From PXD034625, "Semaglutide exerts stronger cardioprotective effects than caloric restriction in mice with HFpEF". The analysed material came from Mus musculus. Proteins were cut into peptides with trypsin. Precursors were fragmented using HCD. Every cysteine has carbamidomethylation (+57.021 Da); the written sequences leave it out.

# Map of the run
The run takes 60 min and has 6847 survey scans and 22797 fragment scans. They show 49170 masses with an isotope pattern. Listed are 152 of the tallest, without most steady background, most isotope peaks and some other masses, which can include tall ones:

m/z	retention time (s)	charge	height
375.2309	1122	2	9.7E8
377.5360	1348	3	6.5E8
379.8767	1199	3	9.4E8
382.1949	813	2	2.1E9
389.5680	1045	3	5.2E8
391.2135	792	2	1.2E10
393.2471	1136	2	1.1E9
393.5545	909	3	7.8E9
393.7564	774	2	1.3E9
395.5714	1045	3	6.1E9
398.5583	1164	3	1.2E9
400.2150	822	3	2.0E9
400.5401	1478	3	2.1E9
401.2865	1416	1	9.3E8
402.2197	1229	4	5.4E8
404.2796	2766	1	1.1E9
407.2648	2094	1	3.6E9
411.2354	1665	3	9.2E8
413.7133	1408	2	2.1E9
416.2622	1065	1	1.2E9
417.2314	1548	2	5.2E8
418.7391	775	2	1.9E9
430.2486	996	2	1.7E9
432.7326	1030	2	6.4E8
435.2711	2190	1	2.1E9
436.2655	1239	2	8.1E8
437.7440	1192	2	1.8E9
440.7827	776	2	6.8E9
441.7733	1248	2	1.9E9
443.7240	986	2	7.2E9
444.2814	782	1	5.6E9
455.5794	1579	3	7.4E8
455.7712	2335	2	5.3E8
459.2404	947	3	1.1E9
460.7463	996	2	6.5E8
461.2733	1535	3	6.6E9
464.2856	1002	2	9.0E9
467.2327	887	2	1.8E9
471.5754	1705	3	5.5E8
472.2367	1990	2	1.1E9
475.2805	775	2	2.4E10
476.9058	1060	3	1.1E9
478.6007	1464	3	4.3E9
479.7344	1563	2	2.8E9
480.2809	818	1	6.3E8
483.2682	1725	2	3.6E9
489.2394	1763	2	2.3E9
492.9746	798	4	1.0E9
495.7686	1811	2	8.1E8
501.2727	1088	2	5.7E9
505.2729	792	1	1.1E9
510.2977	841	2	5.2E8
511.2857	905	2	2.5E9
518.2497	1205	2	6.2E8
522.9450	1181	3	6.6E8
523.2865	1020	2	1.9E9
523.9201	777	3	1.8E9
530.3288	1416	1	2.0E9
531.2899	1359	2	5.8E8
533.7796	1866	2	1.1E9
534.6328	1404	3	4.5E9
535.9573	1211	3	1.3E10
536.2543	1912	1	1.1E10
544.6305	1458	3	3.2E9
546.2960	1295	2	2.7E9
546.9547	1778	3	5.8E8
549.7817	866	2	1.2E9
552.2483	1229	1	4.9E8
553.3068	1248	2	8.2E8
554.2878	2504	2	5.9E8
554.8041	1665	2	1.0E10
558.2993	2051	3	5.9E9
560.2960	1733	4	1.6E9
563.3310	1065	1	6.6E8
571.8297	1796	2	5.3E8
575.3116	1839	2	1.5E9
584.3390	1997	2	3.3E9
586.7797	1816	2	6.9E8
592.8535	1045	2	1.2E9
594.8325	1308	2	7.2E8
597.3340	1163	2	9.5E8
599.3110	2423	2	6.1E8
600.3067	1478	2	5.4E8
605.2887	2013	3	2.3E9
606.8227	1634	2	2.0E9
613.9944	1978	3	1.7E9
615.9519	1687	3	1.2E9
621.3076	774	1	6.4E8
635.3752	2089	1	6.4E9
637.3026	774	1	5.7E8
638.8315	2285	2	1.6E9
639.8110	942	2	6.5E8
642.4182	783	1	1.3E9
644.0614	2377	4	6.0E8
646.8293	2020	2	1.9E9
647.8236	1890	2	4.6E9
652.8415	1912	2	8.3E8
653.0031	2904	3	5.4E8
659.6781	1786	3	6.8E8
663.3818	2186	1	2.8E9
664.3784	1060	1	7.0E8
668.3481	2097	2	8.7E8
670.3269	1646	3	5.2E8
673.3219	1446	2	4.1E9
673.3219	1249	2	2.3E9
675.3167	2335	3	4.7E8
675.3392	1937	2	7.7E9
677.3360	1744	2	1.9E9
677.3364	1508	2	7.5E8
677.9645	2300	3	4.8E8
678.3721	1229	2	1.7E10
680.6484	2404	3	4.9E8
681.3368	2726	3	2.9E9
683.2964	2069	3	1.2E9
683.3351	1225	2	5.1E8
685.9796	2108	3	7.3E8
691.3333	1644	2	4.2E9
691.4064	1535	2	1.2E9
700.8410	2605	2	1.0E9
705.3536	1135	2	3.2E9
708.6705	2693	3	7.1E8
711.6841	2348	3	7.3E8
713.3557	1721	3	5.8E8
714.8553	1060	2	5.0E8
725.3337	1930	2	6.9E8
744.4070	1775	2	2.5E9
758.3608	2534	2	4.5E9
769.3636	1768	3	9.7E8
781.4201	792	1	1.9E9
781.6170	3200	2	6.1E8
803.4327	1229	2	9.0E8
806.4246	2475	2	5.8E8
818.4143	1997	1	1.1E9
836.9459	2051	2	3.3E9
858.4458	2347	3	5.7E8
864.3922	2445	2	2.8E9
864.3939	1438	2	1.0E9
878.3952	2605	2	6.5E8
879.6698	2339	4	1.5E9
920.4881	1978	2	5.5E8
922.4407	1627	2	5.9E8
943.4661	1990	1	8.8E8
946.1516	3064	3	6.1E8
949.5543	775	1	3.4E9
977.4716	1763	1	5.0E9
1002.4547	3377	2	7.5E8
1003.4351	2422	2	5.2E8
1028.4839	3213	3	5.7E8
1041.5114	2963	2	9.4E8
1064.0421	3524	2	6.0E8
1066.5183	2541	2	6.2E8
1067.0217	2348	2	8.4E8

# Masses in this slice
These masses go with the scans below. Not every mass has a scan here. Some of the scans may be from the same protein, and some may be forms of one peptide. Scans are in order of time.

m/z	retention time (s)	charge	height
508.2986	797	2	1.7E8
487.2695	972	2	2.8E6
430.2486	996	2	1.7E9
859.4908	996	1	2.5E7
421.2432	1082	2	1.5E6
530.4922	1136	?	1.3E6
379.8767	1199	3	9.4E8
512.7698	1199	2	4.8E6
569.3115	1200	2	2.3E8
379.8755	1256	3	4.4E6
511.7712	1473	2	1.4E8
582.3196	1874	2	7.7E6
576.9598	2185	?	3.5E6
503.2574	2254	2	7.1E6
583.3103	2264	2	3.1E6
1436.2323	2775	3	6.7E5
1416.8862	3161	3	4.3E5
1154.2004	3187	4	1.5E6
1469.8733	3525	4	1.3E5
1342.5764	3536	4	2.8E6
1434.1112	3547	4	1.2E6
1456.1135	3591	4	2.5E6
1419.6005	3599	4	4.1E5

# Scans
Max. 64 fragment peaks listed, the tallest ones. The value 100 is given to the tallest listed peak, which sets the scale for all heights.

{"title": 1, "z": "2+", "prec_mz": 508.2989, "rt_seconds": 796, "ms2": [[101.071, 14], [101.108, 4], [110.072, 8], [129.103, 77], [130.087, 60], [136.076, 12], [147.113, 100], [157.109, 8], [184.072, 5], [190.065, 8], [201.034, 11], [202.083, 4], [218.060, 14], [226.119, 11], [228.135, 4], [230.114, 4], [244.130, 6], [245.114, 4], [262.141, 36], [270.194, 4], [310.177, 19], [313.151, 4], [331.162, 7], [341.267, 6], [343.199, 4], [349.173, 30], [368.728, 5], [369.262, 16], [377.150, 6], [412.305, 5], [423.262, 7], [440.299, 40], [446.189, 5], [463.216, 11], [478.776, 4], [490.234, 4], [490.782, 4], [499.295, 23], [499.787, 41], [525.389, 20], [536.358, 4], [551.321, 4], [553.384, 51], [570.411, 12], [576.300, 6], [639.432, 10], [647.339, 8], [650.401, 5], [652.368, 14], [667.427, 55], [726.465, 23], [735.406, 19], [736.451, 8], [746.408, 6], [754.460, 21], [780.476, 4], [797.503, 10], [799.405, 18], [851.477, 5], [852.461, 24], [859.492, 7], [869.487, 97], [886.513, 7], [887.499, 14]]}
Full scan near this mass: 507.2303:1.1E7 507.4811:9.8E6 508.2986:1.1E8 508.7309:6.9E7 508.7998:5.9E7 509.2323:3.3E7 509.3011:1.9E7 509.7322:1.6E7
Possible identities:
1) RLVALNSDK | 99%
From: Corticosteroid-binding globulin (Serpina6, Q06770)
Ions assigned:
imm. K: 101.108
y1-H2O: 129.103
y1-NH3: 130.087
y1: 147.113
internal NS-H2O: 184.072
internal NS: 202.083
internal LN: 228.135
y2-H2O: 244.130
y2-NH3: 245.114
y2: 262.141
b2: 270.194
y3-H2O: 331.162
a3: 341.267
y3: 349.173
b7-H2O++: 368.728
b3: 369.262
a4: 412.305
b4: 440.299
y4-NH3: 446.189
y4: 463.216
p-H2O++: 499.295
p-NH3++: 499.787
a5: 525.389
b5-NH3: 536.358
b5: 553.384
y5: 576.300
a6: 639.432
y6: 647.339
b6-NH3: 650.401
b6: 667.427
a7: 726.465
b7-H2O: 736.451
y7: 746.408
b7: 754.460
b8-H2O: 851.477
b8-NH3: 852.461
y8: 859.492
b8: 869.487

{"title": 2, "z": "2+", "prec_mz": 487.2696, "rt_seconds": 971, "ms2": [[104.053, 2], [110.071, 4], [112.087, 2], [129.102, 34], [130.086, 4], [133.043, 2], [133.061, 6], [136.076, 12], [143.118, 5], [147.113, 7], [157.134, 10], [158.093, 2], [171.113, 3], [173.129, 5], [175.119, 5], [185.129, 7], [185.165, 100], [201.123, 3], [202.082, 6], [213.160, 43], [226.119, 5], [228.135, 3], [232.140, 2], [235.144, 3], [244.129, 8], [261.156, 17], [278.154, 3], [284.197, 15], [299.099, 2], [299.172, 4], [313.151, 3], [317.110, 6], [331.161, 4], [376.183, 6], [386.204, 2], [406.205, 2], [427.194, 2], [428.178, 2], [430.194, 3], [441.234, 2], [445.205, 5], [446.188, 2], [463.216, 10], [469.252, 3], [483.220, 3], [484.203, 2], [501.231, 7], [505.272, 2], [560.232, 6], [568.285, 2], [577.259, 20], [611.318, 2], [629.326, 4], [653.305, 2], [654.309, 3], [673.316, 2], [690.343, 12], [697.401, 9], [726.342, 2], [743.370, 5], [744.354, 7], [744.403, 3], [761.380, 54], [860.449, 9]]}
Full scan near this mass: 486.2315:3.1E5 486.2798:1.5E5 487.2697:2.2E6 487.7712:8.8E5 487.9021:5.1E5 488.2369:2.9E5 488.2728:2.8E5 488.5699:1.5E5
Possible identities:
1) LVALNSDKN | 99%
From: Corticosteroid-binding globulin (Serpina6, Q06770)
Ions assigned:
y1: 133.061
internal VA-CO: 143.118
internal AL-CO: 157.134
internal VA: 171.113
internal AL: 185.129
a2: 185.165
internal NS: 202.082
b2: 213.160
internal LN: 228.135
y2-NH3: 244.129
y2: 261.156
b3: 284.197
internal NSD-H2O: 299.099
internal ALN: 299.172
internal SDK-H2O: 313.151
internal NSD: 317.110
internal SDK: 331.161
y3: 376.183
internal ALNS: 386.204
internal LNSD: 430.194
y4-H2O: 445.205
y4-NH3: 446.188
y4: 463.216
y5-NH3: 560.232
y5: 577.259
y6-NH3: 673.316
y6: 690.343
y7-H2O: 743.370
y7-NH3: 744.354
y7: 761.380
y8: 860.449

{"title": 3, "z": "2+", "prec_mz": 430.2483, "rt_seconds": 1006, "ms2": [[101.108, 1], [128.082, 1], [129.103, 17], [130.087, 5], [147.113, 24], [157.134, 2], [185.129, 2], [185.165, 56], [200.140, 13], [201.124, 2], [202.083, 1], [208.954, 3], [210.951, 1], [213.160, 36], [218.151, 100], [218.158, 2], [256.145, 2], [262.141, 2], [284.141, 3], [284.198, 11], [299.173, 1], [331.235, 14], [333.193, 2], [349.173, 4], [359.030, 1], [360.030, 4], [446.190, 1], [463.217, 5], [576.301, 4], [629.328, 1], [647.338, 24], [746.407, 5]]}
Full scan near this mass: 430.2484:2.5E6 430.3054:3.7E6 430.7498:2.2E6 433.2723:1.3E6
Relative to scan 2, the neutral mass is about 114.04 Da lighter. Shared peaks include that scan's b2 and b3. Moved by the same mass: that scan's y2 to 147.113 (y1 here), y3 to 262.141 (y2 here), y4 to 349.173 (y3 here), y5 to 463.217 (y4 here), y6 to 576.301 (y5 here).
Possible identities:
1) LVALNSDK | 99%
From: Corticosteroid-binding globulin (Serpina6, Q06770)
Ions assigned:
imm. K: 101.108
y1-H2O: 129.103
y1-NH3: 130.087
y1: 147.113
internal AL-CO: 157.134
internal AL: 185.129
a2: 185.165
internal NS: 202.083
b2: 213.160
y2: 262.141
b3: 284.198
internal ALN: 299.173
y3: 349.173
y4-NH3: 446.190
y4: 463.217
y5: 576.301
y6-H2O: 629.328
y6: 647.338
y7: 746.407

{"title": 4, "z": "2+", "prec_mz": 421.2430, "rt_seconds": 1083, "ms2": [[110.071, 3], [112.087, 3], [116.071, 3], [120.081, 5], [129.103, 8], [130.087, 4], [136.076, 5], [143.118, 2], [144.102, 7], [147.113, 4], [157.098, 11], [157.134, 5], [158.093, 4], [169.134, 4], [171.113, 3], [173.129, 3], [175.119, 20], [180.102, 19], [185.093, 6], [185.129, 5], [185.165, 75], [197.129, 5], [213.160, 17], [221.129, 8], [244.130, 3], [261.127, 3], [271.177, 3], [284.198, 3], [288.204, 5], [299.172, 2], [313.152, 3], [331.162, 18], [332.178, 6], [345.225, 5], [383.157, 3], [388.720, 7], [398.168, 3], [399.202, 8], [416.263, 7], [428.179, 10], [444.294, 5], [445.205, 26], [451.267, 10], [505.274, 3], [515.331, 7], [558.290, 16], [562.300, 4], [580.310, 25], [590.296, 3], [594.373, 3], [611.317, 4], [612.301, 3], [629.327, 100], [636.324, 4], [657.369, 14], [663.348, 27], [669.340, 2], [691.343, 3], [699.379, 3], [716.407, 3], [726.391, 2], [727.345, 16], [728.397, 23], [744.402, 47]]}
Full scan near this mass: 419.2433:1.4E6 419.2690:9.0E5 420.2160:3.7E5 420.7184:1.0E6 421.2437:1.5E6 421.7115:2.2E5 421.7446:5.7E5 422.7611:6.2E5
Against scan 3, the neutral mass is about 18.01 Da lighter. The peaks in common include scan 3's b2, b3 and y1. Shifted by that mass: scan 3's y2 to 244.130, y3 to 331.162, y4 to 445.205, y5 to 558.290, y6 to 629.327.
Possible identities:
1) LVALNSD(-h2o)K | 75%
2) LVALNS(-h2o)DK | 15%
The doubt is over which residue is modified.
From: Corticosteroid-binding globulin (Serpina6, Q06770)
Ions assigned (best match):
y1-H2O: 129.103
y1-NH3: 130.087
internal VA-CO: 143.118
y1: 147.113
internal AL-CO: 157.134
internal VA: 171.113
internal AL: 185.129
a2: 185.165
b2: 213.160
y2: 244.130
b3: 284.198
internal ALN: 299.172
y3-H2O: 313.152
y3: 331.162
y4-NH3: 428.179
y4: 445.205
y5: 558.290
y6-H2O: 611.317
y6-NH3: 612.301
y6: 629.327
y7: 728.397

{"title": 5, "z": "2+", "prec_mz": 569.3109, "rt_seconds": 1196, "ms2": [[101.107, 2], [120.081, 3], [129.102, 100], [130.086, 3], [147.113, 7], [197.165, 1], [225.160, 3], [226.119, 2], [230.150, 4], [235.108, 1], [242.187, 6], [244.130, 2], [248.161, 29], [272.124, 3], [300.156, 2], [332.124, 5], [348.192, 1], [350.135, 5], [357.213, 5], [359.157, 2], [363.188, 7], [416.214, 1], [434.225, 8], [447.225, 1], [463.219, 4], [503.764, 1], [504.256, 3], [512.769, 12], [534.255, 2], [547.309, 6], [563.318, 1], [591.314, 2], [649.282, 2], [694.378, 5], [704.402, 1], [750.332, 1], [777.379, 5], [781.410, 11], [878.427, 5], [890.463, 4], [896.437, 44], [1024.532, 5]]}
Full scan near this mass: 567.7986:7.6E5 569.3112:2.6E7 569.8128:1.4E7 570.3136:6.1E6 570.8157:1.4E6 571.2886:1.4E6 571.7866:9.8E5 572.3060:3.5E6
Possible identities:
1) LKDSFLADTK | 99%
From: Corticosteroid-binding globulin (Serpina6, Q06770)
Ions assigned:
imm. K: 101.107
imm. F: 120.081
y1-H2O: 129.102
y1-NH3: 130.086
y1: 147.113
b2-NH3: 225.160
y2-H2O: 230.150
internal SF: 235.108
b2: 242.187
internal KD: 244.130
y2: 248.161
internal LAD: 300.156
internal DSF-H2O: 332.124
internal SFL: 348.192
internal DSF: 350.135
b3: 357.213
y3: 363.188
y4-H2O: 416.214
y4: 434.225
internal FLAD: 447.225
internal DSFL: 463.219
y9-H2O++: 503.764
y9-NH3++: 504.256
y9++: 512.769
y5: 547.309
a5: 563.318
b5: 591.314
y6: 694.378
b6: 704.402
y7: 781.410
y8-H2O: 878.427
b8: 890.463
y8: 896.437
y9: 1024.532

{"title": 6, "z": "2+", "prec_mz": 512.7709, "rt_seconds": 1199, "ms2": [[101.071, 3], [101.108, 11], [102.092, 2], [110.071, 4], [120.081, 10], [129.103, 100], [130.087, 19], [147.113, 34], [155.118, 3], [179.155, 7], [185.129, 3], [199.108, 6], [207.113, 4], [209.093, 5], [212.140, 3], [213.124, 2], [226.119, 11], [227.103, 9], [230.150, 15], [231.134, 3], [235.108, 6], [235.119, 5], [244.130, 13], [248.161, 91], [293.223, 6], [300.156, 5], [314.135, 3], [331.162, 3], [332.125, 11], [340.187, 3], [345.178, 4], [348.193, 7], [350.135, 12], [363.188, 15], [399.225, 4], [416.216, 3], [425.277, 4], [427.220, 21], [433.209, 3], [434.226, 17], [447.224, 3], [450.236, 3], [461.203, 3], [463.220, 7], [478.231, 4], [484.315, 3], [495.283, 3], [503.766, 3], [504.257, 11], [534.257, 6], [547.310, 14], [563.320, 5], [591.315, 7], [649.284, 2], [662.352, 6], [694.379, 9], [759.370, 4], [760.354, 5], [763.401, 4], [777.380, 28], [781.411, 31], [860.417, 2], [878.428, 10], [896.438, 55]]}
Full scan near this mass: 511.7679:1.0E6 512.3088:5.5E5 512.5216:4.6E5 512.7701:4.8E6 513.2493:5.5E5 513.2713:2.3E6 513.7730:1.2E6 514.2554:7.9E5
Compared with scan 5, the neutral mass is about 113.08 Da lighter. The two peak together, so the shorter may have broken off the longer in the ion source. Recurring here: that scan's y1, y2, y3, y4, y5, y6, y7 and y8. Moved by the same mass: scan 5's b3 to 244.130 (b2 here), b5 to 478.231 (b4 here), b6 to 591.315 (b5 here), b8 to 777.380 (b7 here).
Possible identities:
1) KDSFLADTK | 99%
From: Corticosteroid-binding globulin (Serpina6, Q06770)
Ions assigned:
a1: 101.108
imm. F: 120.081
y1-H2O: 129.103
y1-NH3: 130.087
y1: 147.113
internal LA: 185.129
internal SF-CO: 207.113
b2-H2O: 226.119
b2-NH3: 227.103
y2-H2O: 230.150
y2-NH3: 231.134
internal SF: 235.108
b2: 244.130
y2: 248.161
internal LAD: 300.156
b3-NH3: 314.135
b3: 331.162
internal DSF-H2O: 332.125
y3-H2O: 345.178
internal SFL: 348.193
internal DSF: 350.135
y3: 363.188
y4-H2O: 416.216
y4: 434.226
internal FLAD: 447.224
a4: 450.236
b4-NH3: 461.203
internal DSFL: 463.220
b4: 478.231
p-H2O++: 503.766
p-NH3++: 504.257
y5: 547.310
a5: 563.320
b5: 591.315
b6: 662.352
y6: 694.379
b7-H2O: 759.370
b7-NH3: 760.354
y7-H2O: 763.401
b7: 777.380
y7: 781.411
b8-H2O: 860.417
b8: 878.428
y8: 896.438

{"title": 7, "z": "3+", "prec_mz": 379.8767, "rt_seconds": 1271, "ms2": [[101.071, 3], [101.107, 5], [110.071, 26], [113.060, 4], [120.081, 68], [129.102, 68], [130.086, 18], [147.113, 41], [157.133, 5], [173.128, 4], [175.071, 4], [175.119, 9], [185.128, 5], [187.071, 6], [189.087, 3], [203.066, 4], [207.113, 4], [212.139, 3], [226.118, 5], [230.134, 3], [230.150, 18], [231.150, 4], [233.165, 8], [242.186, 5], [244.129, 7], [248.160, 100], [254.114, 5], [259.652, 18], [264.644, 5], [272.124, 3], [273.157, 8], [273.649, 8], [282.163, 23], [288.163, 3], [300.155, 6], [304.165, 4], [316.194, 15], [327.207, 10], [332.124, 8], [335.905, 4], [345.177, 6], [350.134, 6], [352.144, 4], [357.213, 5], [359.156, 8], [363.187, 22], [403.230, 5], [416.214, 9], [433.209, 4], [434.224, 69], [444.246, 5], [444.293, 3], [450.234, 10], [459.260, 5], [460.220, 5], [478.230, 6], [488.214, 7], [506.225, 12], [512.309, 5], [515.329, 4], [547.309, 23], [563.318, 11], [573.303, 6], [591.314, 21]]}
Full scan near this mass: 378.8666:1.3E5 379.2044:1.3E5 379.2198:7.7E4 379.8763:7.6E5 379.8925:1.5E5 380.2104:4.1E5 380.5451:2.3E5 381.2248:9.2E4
Same neutral mass as scan 5, at another charge. Shared peaks include that scan's b2, b3, b5, y1, y2, y3, y4 and y5.
Possible identities:
1) LKDSFLADTK | 99%
From: Corticosteroid-binding globulin (Serpina6, Q06770)
Ions assigned:
imm. K: 101.107
imm. F: 120.081
y1-H2O: 129.102
y1-NH3: 130.086
y1: 147.113
internal LA-CO: 157.133
internal DS-CO: 175.071
internal LA: 185.128
internal AD: 187.071
internal DS: 203.066
y2-H2O: 230.150
b2: 242.186
internal KD: 244.129
y2: 248.160
internal LAD: 300.155
internal DSF-H2O: 332.124
y3-H2O: 345.177
internal DSF: 350.134
b3: 357.213
y3: 363.187
y4-H2O: 416.214
y4: 434.224
b4: 444.246
internal KDSF: 478.230
y5: 547.309
a5: 563.318
b5-H2O: 573.303
b5: 591.314

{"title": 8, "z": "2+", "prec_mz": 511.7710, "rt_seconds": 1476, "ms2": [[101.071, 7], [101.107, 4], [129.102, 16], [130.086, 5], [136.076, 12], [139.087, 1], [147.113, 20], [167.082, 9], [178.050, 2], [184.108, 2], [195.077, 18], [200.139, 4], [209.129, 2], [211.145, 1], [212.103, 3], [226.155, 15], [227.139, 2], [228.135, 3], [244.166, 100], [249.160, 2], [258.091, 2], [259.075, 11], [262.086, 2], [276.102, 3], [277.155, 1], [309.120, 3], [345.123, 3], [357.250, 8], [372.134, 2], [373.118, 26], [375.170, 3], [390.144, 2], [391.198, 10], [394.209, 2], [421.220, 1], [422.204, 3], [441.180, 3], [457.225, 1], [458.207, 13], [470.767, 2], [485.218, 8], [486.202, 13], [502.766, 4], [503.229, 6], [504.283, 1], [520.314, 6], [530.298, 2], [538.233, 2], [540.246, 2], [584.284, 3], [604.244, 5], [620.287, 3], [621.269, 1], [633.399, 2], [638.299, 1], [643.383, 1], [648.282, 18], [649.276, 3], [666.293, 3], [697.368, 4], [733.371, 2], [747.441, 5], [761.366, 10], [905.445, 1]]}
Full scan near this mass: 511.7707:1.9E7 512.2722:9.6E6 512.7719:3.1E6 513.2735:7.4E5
Possible identities:
1) QM(ox)NLYIPK | 99%
From: Corticosteroid-binding globulin (Serpina6, Q06770)
Ions assigned:
a1: 101.071
imm. K: 101.107
y1-H2O: 129.102
y1-NH3: 130.086
imm. Y: 136.076
y1: 147.113
internal NL-CO: 200.139
internal IP: 211.145
b2-CH4SO: 212.103
y2-H2O: 226.155
y2-NH3: 227.139
internal NL: 228.135
y2: 244.166
internal LY-CO: 249.160
b2-H2O: 258.091
b2-NH3: 259.075
internal M(ox)N: 262.086
b2: 276.102
internal LY: 277.155
y3: 357.250
b3-H2O: 372.134
b3-NH3: 373.118
internal M(ox)NL: 375.170
b3: 390.144
internal NLY: 391.198
b4-H2O: 485.218
b4-NH3: 486.202
p-H2O++: 502.766
b4: 503.229
internal NLYI: 504.283
y4: 520.314
internal M(ox)NLY: 538.233
y5: 633.399
a5: 638.299
b5-H2O: 648.282
b5: 666.293
y6: 747.441
b6-H2O: 761.366

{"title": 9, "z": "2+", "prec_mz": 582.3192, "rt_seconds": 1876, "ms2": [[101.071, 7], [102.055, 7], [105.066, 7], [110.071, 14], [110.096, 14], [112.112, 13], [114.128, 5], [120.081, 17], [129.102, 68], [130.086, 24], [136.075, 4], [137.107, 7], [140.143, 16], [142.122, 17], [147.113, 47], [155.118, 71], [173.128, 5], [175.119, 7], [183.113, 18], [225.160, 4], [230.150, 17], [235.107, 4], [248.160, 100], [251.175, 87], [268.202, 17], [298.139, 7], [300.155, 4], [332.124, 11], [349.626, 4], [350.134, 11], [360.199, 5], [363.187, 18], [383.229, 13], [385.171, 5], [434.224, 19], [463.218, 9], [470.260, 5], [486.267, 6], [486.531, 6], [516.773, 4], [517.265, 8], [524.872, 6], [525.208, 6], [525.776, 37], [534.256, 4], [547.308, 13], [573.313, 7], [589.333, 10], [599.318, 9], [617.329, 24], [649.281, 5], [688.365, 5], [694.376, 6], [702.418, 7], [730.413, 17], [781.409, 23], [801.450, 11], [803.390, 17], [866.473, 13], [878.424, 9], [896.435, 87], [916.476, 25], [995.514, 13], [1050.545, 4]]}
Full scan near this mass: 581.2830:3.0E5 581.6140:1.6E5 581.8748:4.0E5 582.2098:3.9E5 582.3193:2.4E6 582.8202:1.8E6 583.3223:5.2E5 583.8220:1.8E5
Possible identities: unidentified

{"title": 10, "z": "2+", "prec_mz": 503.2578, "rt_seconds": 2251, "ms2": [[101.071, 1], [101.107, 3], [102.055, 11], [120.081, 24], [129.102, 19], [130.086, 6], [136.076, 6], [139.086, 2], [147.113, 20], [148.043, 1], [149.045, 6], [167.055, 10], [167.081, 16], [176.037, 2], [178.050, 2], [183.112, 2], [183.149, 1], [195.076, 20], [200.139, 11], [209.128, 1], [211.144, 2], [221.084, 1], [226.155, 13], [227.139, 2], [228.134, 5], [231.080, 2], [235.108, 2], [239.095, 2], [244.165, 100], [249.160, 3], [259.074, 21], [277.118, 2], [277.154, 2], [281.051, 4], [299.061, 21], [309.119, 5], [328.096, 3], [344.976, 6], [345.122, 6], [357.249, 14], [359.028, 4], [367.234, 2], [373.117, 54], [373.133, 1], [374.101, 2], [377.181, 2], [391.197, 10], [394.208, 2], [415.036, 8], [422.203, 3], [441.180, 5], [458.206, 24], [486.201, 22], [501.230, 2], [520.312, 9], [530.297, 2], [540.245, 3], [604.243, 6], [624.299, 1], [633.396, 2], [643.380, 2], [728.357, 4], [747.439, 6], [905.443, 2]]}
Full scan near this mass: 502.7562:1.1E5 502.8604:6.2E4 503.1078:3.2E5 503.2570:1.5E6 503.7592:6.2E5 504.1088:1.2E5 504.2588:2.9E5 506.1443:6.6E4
Compared with scan 8, this peptide measures about 17.03 Da lighter. The peaks in common include scan 8's y1, y2, y3, y4, y5 and y6. Moved by the same mass: scan 8's b2 to 259.074, b3 to 373.117, b4 to 486.201.
Possible identities:
1) (pyro)-QM(ox)NLYIPK | 99%
From: Corticosteroid-binding globulin (Serpina6, Q06770)
Ions assigned:
imm. Q: 101.071
imm. K: 101.107
y1-H2O: 129.102
y1-NH3: 130.086
imm. Y: 136.076
y1: 147.113
internal IP-CO: 183.149
b2-CH4SO: 195.076
internal NL-CO: 200.139
internal IP: 211.144
y2-H2O: 226.155
y2-NH3: 227.139
internal NL: 228.134
a2: 231.080
y2: 244.165
internal LY-CO: 249.160
b2: 259.074
internal LY: 277.154
b3-CH4SO: 309.119
a3: 345.122
y3: 357.249
b3: 373.117
internal NLY: 391.197
b4-CH4SO: 422.203
a4: 458.206
b4: 486.201
y4: 520.312
y5: 633.396
y6: 747.439

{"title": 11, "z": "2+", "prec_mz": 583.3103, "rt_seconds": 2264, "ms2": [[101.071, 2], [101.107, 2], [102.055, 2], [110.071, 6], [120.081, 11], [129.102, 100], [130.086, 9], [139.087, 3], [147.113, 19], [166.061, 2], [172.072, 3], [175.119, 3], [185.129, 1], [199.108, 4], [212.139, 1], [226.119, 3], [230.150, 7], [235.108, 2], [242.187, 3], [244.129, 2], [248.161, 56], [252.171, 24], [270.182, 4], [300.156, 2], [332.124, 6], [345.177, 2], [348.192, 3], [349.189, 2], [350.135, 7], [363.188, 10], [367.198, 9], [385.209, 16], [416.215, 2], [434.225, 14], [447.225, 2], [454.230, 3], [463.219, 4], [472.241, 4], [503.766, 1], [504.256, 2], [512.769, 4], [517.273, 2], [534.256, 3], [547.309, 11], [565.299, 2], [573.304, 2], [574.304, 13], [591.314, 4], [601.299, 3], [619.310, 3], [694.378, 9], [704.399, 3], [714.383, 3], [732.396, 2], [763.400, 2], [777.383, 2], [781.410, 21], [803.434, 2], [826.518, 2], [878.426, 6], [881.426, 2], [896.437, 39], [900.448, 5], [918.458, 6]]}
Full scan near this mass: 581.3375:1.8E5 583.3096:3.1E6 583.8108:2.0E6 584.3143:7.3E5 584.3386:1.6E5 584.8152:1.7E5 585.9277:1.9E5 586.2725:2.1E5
Relative to scan 7, this peptide measures about 28.00 Da heavier. The peaks in common include that scan's y1, y2, y3, y4 and y5. Shifted by that mass: that scan's b2 to 270.182, b3 to 385.209, b4 to 472.241, b5 to 619.310.
Possible identities:
1) (fo)-LKDSFLADTK | 90%
From: Corticosteroid-binding globulin (Serpina6, Q06770)
Ions assigned:
imm. K: 101.107
imm. F: 120.081
y1-H2O: 129.102
y1-NH3: 130.086
y1: 147.113
internal LA: 185.129
y2-H2O: 230.150
internal SF: 235.108
a2: 242.187
internal KD: 244.129
y2: 248.161
b2-H2O: 252.171
b2: 270.182
internal LAD: 300.156
internal DSF-H2O: 332.124
y3-H2O: 345.177
internal SFL: 348.192
internal DSF: 350.135
y3: 363.188
b3-H2O: 367.198
b3: 385.209
y4-H2O: 416.215
y4: 434.225
internal FLAD: 447.225
b4-H2O: 454.230
internal DSFL: 463.219
b4: 472.241
y9-H2O++: 503.766
y9-NH3++: 504.256
y9++: 512.769
y5: 547.309
p-H2O++: 574.304
a5: 591.314
b5-H2O: 601.299
b5: 619.310
y6: 694.378
a6: 704.399
b6-H2O: 714.383
b6: 732.396
y7-H2O: 763.400
y7: 781.410
b7: 803.434
y8-H2O: 878.426
y8: 896.437
b8-H2O: 900.448
b8: 918.458

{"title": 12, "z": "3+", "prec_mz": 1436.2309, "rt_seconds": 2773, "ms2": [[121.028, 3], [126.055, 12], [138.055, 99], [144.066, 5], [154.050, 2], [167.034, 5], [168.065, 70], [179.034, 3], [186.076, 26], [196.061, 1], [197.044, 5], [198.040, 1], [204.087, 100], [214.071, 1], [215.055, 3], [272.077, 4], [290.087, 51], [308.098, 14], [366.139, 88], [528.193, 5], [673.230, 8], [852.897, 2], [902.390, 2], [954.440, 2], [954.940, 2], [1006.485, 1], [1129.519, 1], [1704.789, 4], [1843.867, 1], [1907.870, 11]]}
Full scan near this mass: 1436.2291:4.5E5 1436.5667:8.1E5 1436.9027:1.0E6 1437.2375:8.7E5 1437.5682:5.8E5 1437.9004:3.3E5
Possible identities: unknown

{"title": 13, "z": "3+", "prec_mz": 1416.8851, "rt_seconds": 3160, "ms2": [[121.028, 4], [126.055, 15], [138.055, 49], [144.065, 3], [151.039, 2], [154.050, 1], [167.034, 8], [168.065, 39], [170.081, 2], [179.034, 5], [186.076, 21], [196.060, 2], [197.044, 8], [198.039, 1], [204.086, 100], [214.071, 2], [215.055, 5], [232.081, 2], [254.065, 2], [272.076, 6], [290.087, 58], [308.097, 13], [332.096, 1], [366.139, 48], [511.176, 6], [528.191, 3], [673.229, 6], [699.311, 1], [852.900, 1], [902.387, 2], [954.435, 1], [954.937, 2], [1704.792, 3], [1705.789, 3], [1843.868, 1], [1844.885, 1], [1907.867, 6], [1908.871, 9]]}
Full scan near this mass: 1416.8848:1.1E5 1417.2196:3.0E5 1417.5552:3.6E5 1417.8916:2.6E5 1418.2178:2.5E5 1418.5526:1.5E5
Possible identities: unassigned

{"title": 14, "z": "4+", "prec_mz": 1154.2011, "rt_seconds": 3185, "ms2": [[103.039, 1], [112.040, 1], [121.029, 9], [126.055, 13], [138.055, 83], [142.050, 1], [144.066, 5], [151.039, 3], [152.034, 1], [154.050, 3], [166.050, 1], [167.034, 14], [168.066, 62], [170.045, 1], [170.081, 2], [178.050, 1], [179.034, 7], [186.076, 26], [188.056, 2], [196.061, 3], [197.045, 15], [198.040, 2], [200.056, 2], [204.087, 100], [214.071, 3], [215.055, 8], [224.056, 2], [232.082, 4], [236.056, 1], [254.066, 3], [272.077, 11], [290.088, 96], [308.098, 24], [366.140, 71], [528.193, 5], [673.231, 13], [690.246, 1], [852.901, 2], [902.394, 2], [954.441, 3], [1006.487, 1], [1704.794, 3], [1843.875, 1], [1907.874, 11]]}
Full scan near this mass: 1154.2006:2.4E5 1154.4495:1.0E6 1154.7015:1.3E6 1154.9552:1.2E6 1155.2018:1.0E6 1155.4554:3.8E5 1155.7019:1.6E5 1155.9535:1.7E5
Possible identities: no confident match

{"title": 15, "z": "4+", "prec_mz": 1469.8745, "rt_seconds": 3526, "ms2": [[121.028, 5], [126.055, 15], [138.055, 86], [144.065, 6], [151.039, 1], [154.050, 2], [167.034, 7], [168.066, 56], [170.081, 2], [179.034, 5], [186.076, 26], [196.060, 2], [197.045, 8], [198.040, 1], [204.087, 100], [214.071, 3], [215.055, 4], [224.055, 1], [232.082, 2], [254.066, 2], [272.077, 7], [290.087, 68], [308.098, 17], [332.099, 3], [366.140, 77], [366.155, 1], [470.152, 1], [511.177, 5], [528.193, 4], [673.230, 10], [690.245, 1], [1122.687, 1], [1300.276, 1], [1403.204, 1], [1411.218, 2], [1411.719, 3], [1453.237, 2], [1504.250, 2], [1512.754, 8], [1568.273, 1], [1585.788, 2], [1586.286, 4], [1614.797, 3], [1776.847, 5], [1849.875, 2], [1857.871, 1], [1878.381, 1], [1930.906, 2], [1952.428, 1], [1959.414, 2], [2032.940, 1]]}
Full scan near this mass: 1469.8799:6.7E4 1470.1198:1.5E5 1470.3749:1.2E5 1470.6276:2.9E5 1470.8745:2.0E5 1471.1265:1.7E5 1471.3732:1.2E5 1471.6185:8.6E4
Possible identities: no reliable match

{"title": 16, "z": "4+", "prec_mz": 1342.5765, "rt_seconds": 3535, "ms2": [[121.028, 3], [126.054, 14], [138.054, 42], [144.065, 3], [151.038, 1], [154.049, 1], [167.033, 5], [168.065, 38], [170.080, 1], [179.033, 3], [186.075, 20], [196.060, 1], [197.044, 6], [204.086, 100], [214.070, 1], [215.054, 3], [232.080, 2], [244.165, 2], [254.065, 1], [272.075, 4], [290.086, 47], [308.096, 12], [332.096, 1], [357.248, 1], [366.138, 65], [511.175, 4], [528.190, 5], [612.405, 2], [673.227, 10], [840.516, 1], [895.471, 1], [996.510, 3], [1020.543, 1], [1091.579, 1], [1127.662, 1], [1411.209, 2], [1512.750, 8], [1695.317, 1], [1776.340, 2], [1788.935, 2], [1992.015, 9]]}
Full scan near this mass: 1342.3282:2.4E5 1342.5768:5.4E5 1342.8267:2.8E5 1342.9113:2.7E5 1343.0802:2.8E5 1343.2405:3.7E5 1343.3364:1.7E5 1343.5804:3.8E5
Possible identities: unknown

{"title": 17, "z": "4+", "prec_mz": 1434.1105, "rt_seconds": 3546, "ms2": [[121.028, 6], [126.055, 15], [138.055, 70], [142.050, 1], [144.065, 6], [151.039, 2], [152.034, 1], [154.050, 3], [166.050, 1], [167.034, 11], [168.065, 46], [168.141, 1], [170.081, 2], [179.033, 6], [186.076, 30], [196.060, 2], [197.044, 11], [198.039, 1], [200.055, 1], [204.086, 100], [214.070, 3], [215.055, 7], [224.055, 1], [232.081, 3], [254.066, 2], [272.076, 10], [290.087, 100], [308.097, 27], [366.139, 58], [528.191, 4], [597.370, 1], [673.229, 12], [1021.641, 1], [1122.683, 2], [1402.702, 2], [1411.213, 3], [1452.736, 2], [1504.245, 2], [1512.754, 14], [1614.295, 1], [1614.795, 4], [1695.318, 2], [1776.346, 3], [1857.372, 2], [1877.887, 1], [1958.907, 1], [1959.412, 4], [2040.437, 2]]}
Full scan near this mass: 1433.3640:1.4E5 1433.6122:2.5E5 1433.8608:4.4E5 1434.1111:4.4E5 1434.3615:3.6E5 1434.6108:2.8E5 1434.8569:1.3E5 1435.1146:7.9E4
Possible identities: not identified

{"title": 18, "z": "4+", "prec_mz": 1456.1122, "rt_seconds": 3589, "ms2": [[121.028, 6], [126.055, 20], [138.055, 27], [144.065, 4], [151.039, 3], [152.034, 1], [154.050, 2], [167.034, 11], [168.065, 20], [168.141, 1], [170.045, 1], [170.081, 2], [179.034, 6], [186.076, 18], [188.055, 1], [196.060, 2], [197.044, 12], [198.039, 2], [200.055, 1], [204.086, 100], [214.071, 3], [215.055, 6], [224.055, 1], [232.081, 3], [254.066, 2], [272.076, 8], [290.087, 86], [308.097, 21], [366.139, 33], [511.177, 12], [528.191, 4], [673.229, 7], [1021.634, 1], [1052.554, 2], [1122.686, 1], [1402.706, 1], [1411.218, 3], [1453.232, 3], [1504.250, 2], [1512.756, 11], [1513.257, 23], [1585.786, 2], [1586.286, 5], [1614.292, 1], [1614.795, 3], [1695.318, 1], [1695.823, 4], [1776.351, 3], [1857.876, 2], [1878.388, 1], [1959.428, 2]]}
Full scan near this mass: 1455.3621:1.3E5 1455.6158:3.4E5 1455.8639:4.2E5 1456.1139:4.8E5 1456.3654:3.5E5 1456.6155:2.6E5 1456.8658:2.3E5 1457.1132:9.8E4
Possible identities: no peptide assigned

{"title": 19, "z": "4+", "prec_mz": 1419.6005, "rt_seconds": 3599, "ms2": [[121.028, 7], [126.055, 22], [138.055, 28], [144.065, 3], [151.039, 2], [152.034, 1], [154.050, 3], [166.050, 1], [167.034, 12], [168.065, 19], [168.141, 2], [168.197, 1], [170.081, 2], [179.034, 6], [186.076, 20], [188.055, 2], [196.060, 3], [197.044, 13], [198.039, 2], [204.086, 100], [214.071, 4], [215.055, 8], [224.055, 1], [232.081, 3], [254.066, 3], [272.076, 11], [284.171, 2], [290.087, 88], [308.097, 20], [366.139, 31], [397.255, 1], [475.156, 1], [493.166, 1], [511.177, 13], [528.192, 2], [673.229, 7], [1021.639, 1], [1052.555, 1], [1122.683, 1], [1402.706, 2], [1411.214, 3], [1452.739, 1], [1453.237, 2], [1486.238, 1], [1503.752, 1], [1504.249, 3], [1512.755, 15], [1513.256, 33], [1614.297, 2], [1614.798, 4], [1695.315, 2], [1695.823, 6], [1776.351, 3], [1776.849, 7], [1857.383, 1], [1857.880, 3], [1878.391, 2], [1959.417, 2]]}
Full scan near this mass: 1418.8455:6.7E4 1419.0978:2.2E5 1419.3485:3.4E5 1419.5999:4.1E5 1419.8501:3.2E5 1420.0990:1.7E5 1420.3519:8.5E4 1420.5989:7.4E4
Possible identities: no peptide assigned

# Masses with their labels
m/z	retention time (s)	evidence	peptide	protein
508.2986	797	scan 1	RLVALNSDK	Serpina6
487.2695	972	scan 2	LVALNSDKN	Serpina6
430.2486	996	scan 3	LVALNSDK	Serpina6
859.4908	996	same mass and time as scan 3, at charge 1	LVALNSDK	Serpina6
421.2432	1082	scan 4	LVALNSD(-h2o)K (site uncertain)	Serpina6
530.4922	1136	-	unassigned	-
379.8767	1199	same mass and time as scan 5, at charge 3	LKDSFLADTK	Serpina6
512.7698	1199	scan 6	KDSFLADTK	Serpina6
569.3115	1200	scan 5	LKDSFLADTK	Serpina6
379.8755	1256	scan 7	LKDSFLADTK	Serpina6
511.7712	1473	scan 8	QM(ox)NLYIPK	Serpina6
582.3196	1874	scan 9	unassigned	-
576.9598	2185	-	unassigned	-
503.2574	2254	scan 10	(pyro)-QM(ox)NLYIPK	Serpina6
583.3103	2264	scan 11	(fo)-LKDSFLADTK	Serpina6
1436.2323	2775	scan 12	unassigned	-
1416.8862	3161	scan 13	unassigned	-
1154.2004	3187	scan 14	unassigned	-
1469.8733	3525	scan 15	unassigned	-
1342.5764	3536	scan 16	unassigned	-
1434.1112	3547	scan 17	unassigned	-
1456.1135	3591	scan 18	unassigned	-
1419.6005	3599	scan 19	unassigned	-

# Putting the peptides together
- Scans 1, 2, 3, 4, 5, 6, 7, 8, 10 and 11: 6 peptides of Corticosteroid-binding globulin (Serpina6, Q06770). These scans cover residues 48-57, 132-141 and 289-296 of its 397 residues.